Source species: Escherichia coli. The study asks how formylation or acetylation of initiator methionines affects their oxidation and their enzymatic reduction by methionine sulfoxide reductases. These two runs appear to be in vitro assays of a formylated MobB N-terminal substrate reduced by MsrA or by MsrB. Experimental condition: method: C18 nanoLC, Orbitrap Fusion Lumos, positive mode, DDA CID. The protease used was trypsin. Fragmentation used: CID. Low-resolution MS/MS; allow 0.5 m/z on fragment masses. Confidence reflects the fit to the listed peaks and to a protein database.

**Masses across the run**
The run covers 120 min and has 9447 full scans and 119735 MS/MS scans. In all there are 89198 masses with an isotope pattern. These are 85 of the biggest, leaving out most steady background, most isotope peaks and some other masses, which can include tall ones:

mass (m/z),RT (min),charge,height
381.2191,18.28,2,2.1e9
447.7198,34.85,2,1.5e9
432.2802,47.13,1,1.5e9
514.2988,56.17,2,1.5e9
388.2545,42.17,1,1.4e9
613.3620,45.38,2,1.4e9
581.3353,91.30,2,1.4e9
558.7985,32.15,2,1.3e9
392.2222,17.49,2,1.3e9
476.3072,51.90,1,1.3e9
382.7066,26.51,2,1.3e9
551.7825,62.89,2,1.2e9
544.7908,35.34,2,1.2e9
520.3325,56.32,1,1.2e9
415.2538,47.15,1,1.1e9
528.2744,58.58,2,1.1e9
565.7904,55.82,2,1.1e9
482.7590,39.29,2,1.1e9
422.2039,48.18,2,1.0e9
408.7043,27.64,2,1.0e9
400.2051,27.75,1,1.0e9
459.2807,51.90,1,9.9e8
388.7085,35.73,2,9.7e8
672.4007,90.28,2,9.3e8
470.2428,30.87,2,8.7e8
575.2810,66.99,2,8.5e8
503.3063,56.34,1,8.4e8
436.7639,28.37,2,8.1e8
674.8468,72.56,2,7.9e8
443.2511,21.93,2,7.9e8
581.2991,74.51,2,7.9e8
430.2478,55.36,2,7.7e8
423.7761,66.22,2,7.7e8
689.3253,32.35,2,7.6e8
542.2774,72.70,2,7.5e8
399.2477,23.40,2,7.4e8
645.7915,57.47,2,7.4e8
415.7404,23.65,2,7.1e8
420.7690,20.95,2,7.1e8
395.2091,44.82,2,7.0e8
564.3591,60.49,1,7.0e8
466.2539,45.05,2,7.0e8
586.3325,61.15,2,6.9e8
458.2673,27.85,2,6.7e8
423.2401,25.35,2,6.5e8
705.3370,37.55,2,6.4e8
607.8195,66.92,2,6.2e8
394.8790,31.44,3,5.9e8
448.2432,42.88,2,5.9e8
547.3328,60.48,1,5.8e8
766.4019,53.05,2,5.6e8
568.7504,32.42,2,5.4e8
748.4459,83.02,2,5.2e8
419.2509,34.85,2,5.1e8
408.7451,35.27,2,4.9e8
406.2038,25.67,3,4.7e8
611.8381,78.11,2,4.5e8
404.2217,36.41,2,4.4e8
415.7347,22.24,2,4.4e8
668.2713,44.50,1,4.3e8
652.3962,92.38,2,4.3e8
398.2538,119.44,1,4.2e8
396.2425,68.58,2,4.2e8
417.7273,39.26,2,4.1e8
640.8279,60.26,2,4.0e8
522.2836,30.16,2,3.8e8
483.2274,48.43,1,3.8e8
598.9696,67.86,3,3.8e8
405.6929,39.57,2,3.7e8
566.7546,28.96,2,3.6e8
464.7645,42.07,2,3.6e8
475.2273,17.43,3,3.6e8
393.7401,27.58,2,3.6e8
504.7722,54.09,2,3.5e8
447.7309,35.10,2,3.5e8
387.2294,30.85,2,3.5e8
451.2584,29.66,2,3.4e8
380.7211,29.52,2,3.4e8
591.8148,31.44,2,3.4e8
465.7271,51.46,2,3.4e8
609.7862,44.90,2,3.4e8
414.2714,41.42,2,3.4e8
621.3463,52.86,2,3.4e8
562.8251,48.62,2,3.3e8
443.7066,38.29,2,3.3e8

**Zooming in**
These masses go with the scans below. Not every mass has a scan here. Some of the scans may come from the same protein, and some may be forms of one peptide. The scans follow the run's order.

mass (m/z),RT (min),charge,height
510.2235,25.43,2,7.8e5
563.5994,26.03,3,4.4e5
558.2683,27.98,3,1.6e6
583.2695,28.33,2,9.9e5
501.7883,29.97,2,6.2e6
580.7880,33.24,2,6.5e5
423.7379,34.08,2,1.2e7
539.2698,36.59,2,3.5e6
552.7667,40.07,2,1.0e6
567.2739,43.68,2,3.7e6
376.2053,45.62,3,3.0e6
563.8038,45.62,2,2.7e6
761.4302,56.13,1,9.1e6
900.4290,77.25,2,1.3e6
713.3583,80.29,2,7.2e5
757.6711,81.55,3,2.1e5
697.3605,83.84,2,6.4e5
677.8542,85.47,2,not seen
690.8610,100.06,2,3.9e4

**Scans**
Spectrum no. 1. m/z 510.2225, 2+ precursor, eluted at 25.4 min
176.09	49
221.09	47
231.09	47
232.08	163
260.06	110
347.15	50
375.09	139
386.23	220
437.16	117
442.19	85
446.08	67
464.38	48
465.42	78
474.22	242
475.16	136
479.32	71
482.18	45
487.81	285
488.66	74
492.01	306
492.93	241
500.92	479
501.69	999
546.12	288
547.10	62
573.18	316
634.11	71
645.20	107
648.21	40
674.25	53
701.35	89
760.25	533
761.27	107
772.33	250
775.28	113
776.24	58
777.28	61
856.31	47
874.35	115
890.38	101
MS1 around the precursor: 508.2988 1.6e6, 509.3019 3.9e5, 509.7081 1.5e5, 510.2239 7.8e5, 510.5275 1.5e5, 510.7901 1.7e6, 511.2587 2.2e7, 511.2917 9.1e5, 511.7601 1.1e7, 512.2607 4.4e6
Assignment: C[+57.0215]VDVC[+57.0215]PNR
P(correct): 0.95
Peak identities: a2 at 232.08 | b2 at 260.06 | a3 at 347.15 | b3 at 375.09 | y3 at 386.23 | a4 at 446.08 | b4 at 474.22 | parent-H2O 2+ at 500.92 | y4 at 546.12 | y4 isotope at 547.10 | b5 at 634.11 | y5 at 645.20 | y6 at 760.25 | y6 isotope at 761.27

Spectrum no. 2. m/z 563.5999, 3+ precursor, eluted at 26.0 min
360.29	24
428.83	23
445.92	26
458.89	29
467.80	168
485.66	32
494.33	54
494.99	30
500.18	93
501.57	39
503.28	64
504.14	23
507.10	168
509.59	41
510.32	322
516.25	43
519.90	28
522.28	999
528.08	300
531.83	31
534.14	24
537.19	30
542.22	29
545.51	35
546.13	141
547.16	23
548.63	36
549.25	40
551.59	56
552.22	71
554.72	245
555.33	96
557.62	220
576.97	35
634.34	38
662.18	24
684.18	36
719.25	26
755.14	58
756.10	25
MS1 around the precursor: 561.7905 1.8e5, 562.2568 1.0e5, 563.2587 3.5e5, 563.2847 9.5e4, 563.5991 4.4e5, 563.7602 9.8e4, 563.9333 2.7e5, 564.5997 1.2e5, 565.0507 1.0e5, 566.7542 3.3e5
Assignment: HVVVVGAGNTAM[+31.9898]DC[+57.0215]AR
P(correct): 0.40
Peak identities: b10 2+ at 467.80 | parent-H2O 3+ at 557.62 | y5 at 684.18

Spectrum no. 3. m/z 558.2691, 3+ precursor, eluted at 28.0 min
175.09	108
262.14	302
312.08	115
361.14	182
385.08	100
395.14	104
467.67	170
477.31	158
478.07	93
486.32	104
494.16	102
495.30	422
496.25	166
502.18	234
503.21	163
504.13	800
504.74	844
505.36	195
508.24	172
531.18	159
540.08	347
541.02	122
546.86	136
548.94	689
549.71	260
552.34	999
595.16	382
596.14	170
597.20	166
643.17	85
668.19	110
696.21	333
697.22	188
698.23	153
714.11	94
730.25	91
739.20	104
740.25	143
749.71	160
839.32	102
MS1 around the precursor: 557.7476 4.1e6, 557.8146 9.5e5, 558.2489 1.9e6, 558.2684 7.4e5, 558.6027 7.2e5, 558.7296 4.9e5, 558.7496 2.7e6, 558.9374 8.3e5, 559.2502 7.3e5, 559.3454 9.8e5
Assignment: HVVVVGAGNTAM[+15.9949]DC[+57.0215]AR
P(correct): 0.90
Peak identities: y1 at 175.09 | b10 2+ at 467.67 | parent-H2O 3+ at 552.34 | y5 at 668.19 | y6 at 739.20 | b15 2+ at 749.71

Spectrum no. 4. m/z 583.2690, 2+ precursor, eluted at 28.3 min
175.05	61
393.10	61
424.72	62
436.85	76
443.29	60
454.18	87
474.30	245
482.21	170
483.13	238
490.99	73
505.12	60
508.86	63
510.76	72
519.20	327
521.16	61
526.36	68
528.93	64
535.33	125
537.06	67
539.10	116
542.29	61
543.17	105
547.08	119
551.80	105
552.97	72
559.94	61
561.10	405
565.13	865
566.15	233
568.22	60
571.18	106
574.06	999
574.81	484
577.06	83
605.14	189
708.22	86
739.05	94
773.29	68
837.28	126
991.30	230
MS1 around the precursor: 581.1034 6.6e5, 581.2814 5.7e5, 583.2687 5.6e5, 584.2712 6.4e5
Assignment: SLQEM[+15.9949]PAW[+31.9898]R
P(correct): 0.90
Peak identities: y1 at 175.05 | y2 at 393.10 | y7-H2O 2+ at 474.30 | y7 2+ at 483.13 | y4-H2O at 543.17 | y4 at 561.10 | parent-H2O 2+ at 574.06 | b5 at 605.14 | y5 at 708.22 | b7 at 773.29 | y6 at 837.28 | b8 at 991.30

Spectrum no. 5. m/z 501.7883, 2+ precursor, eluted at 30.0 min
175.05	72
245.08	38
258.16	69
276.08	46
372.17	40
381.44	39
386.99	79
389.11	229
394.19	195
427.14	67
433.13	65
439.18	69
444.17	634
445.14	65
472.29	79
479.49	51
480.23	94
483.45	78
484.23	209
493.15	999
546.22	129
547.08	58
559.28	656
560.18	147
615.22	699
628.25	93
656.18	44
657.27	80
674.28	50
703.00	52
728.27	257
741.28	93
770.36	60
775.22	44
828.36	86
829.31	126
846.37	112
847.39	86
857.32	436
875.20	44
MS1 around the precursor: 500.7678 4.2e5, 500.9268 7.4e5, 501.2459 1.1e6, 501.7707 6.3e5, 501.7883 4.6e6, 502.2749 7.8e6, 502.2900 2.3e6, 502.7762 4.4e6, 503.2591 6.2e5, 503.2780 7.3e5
Assignment: RATDAILSR
P(correct): 0.99
Peak identities: y1 at 175.05 | y2-NH3 at 245.08 | b4-NH3 at 427.14 | b4 at 444.17 | b4 isotope at 445.14 | y5 at 559.28 | y5 isotope at 560.18 | b6 at 628.25 | y6-NH3 at 657.27 | y6 at 674.28 | b7 at 741.28 | y7 at 775.22 | b8 at 828.36 | y8-NH3 at 829.31 | y8 at 846.37

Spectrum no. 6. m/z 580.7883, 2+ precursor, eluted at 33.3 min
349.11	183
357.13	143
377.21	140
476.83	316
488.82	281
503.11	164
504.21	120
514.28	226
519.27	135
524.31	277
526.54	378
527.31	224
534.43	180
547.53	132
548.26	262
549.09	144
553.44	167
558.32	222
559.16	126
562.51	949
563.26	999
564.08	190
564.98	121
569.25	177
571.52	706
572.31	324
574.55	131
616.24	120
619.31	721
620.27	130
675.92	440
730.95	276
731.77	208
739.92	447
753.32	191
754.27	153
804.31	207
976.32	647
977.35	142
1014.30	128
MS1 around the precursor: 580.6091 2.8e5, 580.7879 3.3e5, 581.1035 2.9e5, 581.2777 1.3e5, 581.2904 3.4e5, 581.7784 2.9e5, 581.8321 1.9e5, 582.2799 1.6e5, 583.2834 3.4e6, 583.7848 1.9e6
Assignment: LAGDNQNVW[+15.9949]K
P(correct): 0.90
Peak identities: y2 at 349.11 | b4 at 357.13 | y8 2+ at 488.82 | y9 2+ at 524.31 | y4 at 562.51 | parent-H2O 2+ at 571.52 | y6 at 804.31 | y8 at 976.32 | y8 isotope at 977.35 | b9 at 1014.30

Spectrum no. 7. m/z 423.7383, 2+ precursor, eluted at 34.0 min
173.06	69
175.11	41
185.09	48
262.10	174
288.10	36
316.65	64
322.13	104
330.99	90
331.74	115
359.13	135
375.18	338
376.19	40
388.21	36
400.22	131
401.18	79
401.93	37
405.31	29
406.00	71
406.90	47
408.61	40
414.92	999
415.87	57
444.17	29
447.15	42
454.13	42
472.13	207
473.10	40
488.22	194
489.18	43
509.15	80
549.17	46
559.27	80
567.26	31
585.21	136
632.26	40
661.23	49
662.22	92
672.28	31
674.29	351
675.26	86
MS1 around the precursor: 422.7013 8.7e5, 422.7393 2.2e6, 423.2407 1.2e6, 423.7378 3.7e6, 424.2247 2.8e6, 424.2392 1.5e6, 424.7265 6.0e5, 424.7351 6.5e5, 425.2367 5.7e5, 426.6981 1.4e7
Against scan 5, the neutral mass is about 156.10 Da lighter. The peaks in common include scan 5's y1, y5 and y6. Shifted by that mass: that scan's b4 to 288.10 (b3 here), b6 to 472.13 (b5 here), b7 to 585.21 (b6 here), b8 to 672.28 (b7 here).
Assignment: ATDAILSR
P(correct): 0.99
Peak identities: b2 at 173.06 | y1 at 175.11 | y2 at 262.10 | b3 at 288.10 | b4 at 359.13 | y3 at 375.18 | y3 isotope at 376.19 | y7 2+ at 388.21 | parent-H2O 2+ at 414.92 | a5 at 444.17 | b5-H2O at 454.13 | b5 at 472.13 | b5 isotope at 473.10 | y4 at 488.22 | y4 isotope at 489.18 | y5 at 559.27 | b6-H2O at 567.26 | b6 at 585.21 | b7 at 672.28 | y6 at 674.29 | y6 isotope at 675.26

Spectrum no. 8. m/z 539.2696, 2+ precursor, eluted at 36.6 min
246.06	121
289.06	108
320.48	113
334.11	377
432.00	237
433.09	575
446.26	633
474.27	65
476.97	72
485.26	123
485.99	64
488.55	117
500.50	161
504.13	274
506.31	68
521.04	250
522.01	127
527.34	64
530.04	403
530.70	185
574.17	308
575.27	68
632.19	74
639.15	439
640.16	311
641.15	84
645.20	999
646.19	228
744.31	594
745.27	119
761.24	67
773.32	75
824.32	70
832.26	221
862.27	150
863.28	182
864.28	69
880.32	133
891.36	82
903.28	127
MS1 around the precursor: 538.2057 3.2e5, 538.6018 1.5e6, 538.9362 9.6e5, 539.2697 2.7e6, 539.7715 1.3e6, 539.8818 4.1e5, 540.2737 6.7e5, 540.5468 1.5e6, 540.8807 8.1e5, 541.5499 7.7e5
Assignment: DAFVAQEAAR
P(correct): 0.99
Peak identities: y2 at 246.06 | b3 at 334.11 | b4 at 433.09 | y4 or y8 2+ at 446.26 | b5-H2O at 485.99 | b5 at 504.13 | parent-H2O 2+ at 530.04 | y5 at 574.17 | y5 isotope at 575.27 | b6 at 632.19 | y6 at 645.20 | y6 isotope at 646.19 | y7 at 744.31 | y7 isotope at 745.27 | b7 at 761.24 | b8 at 832.26 | y8 at 891.36 | b9 at 903.28

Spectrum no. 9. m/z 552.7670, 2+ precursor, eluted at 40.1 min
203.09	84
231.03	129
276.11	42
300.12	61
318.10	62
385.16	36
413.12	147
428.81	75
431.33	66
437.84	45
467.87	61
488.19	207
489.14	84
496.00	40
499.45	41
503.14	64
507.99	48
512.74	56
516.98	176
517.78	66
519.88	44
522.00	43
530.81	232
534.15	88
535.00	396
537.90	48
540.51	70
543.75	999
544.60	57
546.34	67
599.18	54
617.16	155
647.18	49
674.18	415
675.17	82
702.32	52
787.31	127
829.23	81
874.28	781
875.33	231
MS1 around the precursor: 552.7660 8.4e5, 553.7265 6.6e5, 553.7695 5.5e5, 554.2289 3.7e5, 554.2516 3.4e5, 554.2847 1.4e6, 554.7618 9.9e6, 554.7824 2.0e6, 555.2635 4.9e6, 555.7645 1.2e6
Assignment: VMSLGEPDEK
P(correct): 0.99
Peak identities: a2 at 203.09 | b2 at 231.03 | y2 at 276.11 | b3 at 318.10 | b4-H2O at 413.12 | y8 2+ at 437.84 | y4 or b5 at 488.19 | y9 2+ at 503.14 | parent-H2O 2+ at 543.75 | y5 at 617.16 | y6 at 674.18 | y6 isotope at 675.17 | y7 at 787.31 | b8 at 829.23 | y8 at 874.28 | y8 isotope at 875.33

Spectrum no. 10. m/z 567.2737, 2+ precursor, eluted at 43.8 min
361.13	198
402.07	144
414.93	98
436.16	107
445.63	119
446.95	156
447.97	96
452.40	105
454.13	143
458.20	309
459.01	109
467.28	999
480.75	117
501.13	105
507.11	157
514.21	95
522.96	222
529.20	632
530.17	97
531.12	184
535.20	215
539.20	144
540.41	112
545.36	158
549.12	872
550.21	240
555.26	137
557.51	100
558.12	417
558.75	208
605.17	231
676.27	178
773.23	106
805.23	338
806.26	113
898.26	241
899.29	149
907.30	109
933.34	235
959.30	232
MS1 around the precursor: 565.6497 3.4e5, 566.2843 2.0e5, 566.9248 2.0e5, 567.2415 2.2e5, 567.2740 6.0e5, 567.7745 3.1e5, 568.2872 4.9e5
Against scan 4, the neutral mass is about 31.99 Da lighter. Shared peaks include scan 4's b5 and b7. Moved by the same mass: that scan's b8 to 959.30, y2 to 361.13, y4 to 529.20, y5 to 676.27, y6 to 805.23.
Assignment: SLQEM[+15.9949]PAWR
P(correct): 0.99
Peak identities: y2 at 361.13 | b4 at 458.20 | b4 isotope at 459.01 | y7 2+ at 467.28 | y4 at 529.20 | y4 isotope at 530.17 | parent-H2O 2+ at 558.12 | b5 at 605.17 | y5 at 676.27 | b7 at 773.23 | y6 at 805.23 | y6 isotope at 806.26 | y7 at 933.34 | b8 at 959.30

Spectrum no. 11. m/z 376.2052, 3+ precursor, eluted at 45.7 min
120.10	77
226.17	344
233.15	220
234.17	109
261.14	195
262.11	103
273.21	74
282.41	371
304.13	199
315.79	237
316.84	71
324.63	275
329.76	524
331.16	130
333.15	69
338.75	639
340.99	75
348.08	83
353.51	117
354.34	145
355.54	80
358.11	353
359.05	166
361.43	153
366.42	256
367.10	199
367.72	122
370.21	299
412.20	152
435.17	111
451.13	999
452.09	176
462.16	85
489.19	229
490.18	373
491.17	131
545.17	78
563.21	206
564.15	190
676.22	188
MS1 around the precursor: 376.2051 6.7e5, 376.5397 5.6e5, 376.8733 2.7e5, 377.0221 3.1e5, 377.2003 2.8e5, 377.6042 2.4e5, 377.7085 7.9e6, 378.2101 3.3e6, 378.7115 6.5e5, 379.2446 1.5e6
Assignment: AGHPVTLFER
P(correct): 0.90
Peak identities: imm(F) at 120.10 | y3 2+ at 226.17 | b6-H2O 2+ at 273.21 | b6 2+ at 282.41 | y2 at 304.13 | b7-H2O 2+ at 329.76 | y5 2+ at 333.15 | b7 2+ at 338.75 | parent-H2O 3+ at 370.21 | b8 2+ at 412.20 | y3 at 451.13 | y3 isotope at 452.09 | b5 at 462.16 | b6-H2O at 545.17 | b6 at 563.21 | b7 at 676.22

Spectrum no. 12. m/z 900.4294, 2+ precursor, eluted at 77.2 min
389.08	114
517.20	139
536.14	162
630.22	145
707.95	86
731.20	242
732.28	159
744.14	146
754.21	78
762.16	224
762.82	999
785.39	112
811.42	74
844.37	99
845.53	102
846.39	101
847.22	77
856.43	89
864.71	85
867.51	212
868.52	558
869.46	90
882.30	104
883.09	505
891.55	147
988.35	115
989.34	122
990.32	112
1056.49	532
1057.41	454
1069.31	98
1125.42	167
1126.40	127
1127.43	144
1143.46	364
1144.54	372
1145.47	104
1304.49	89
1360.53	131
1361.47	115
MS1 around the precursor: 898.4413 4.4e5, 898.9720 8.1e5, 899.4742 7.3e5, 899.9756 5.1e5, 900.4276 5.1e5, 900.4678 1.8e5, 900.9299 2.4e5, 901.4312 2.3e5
Assignment: FEYGC[+57.0215]SPDLTIEQLK
P(correct): 0.99
Peak identities: y4 at 517.20 | y5 at 630.22 | y6 at 731.20 | b6 at 744.14 | y13-NH3 2+ at 754.21 | y13 2+ at 762.82 | y7 at 844.37 | parent-H2O 2+ at 891.55 | y9 at 1056.49 | y9 isotope at 1057.41 | b9 at 1069.31 | y10-H2O at 1125.42 | y10-H2O isotope at 1126.40 | y10 at 1143.46 | y12 at 1360.53 | y12 isotope at 1361.47

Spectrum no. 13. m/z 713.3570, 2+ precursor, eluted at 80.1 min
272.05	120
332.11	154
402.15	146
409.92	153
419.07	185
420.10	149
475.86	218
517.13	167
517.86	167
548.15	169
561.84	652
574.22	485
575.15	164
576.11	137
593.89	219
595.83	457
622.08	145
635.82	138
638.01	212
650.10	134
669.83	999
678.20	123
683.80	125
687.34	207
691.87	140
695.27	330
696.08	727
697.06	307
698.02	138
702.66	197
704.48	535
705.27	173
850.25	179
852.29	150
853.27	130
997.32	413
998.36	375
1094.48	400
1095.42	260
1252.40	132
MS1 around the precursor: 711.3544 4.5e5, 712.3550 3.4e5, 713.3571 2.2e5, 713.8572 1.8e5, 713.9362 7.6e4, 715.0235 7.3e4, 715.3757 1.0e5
Assignment: LTDVFM[+31.9898]IGDVQR
P(correct): 0.90
Peak identities: y3 at 402.15 | y4 at 517.13 | a5 at 548.15 | y5 at 574.22 | y5 isotope at 575.15 | y6 at 687.34 | parent-H2O 2+ at 704.48 | y7 at 850.25 | b7 at 852.29 | y8 at 997.32

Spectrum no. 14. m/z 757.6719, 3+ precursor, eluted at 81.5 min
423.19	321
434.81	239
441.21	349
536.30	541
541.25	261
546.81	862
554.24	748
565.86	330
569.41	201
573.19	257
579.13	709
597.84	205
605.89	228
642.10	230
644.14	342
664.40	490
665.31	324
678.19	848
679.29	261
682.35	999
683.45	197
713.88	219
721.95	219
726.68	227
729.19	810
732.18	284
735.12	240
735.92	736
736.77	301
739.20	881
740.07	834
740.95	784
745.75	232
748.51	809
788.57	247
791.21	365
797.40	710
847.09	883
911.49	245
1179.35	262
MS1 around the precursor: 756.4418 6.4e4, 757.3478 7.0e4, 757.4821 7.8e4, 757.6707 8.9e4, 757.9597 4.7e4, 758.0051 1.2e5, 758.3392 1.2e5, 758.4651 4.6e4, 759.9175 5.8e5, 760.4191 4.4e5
Assignment: SLAQDFDNSSNPGFLVEDC[+57.0215]R
P(correct): 0.60
Peak identities: y9 2+ at 546.81 | y4 at 579.13 | y5 at 678.19 | y5 isotope at 679.29 | b15-H2O 2+ at 788.57 | y6 at 791.21 | b15 2+ at 797.40 | b16 2+ at 847.09 | b17 2+ at 911.49 | b11 at 1179.35

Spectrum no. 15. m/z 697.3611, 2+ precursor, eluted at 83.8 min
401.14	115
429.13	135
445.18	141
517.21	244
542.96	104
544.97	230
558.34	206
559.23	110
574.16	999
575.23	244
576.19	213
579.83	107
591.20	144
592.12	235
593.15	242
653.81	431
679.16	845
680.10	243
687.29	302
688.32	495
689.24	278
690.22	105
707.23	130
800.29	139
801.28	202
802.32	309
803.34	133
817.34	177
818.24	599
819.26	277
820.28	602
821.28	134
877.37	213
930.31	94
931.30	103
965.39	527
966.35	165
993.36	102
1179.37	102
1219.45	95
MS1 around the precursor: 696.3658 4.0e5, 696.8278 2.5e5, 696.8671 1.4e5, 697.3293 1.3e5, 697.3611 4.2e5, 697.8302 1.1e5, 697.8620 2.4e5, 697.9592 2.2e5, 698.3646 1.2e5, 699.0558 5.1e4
Relative to scan 13, the neutral mass is about 31.99 Da lighter. The peaks in common include scan 13's y4, y5 and y6. Moved by the same mass: that scan's b7 to 820.28, y7 to 818.24, y8 to 965.39.
Assignment: LTDVFMIGDVQR
P(correct): 0.99
Peak identities: a4 at 401.14 | b4 at 429.13 | y4 at 517.21 | b5-H2O at 558.34 | y5 at 574.16 | y5 isotope at 575.23 | b5 at 576.19 | y6 at 687.29 | parent-H2O 2+ at 688.32 | b6 at 707.23 | y7-H2O at 800.29 | y7-NH3 at 801.28 | b7-H2O at 802.32 | b7-H2O isotope at 803.34 | y7 at 818.24 | y7 isotope at 819.26 | b7 at 820.28 | b7 isotope at 821.28 | b8 at 877.37 | y8 at 965.39 | y8 isotope at 966.35 | y10 at 1179.37 | b11 at 1219.45

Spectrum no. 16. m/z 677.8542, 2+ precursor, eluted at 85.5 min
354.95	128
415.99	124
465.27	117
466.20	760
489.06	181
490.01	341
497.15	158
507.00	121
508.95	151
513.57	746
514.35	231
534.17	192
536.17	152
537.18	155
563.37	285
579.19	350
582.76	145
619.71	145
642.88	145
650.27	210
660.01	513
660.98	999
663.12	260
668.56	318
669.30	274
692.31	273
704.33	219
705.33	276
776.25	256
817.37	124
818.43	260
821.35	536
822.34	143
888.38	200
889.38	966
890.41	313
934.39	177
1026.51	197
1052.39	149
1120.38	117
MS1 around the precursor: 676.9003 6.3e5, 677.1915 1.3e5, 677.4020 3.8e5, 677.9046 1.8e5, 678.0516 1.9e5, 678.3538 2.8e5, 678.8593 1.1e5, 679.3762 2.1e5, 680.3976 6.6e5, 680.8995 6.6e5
Assignment: YADALELIYQR
P(correct): 0.99
Peak identities: y3 at 466.20 | b5 at 534.17 | y4 at 579.19 | b6 at 663.12 | parent-H2O 2+ at 668.56 | y5 at 692.31 | b7 at 776.25 | y6 at 821.35 | y6 isotope at 822.34 | b8 at 889.38 | b8 isotope at 890.41 | y7 at 934.39 | b9 at 1052.39 | y9 at 1120.38

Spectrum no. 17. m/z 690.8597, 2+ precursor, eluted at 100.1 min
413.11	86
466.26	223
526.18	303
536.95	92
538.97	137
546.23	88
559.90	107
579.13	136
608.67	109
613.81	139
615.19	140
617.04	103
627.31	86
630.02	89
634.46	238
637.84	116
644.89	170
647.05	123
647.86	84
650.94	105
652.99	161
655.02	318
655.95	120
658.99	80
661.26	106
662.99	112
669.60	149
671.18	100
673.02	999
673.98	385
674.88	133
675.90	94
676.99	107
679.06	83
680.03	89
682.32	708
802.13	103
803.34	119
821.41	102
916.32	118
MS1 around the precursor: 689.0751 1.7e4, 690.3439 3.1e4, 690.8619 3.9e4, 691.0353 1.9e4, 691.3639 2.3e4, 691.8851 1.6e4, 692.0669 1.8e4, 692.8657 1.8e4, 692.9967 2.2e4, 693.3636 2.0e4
Assignment: none found

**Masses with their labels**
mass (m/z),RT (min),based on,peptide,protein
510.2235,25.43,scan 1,C[+57.0215]VDVC[+57.0215]PNR,ygfK
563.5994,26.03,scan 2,HVVVVGAGNTAM[+31.9898]DC[+57.0215]AR (only a guess),"ygfK, if the peptide is right"
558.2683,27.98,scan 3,HVVVVGAGNTAM[+15.9949]DC[+57.0215]AR,ygfK
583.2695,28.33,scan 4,SLQEM[+15.9949]PAW[+31.9898]R,ygfK
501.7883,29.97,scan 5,RATDAILSR,ygfK
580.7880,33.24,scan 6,LAGDNQNVW[+15.9949]K,ygfK
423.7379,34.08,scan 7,ATDAILSR,ygfK
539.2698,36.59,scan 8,DAFVAQEAAR,ygfK
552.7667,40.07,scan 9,VMSLGEPDEK,ygfK
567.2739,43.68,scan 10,SLQEM[+15.9949]PAWR,ygfK
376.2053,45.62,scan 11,AGHPVTLFER,ygfK
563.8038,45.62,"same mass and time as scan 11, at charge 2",AGHPVTLFER,ygfK
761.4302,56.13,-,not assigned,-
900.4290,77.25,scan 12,FEYGC[+57.0215]SPDLTIEQLK,ygfK
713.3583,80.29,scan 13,LTDVFM[+31.9898]IGDVQR,ygfK
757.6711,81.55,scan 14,SLAQDFDNSSNPGFLVEDC[+57.0215]R (uncertain),"ygfK, if the peptide is right"
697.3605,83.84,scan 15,LTDVFMIGDVQR,ygfK
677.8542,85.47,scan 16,YADALELIYQR,ygfK
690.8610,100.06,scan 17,not assigned,-

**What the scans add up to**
- Scans 1, 3, 4, 5, 6, 7, 8, 9, 10, 11, 12, 13, 15 and 16: 12 peptides of Putative oxidoreductase YgfK (ygfK, Q46811). These scans cover residues 482-492, 572-581, 617-631, 652-661, 680-695, 713-721, 753-762, 817-828, 842-850, 888-897 and 908-915 of its 1032 residues. Scans 2 and 14 may belong here too.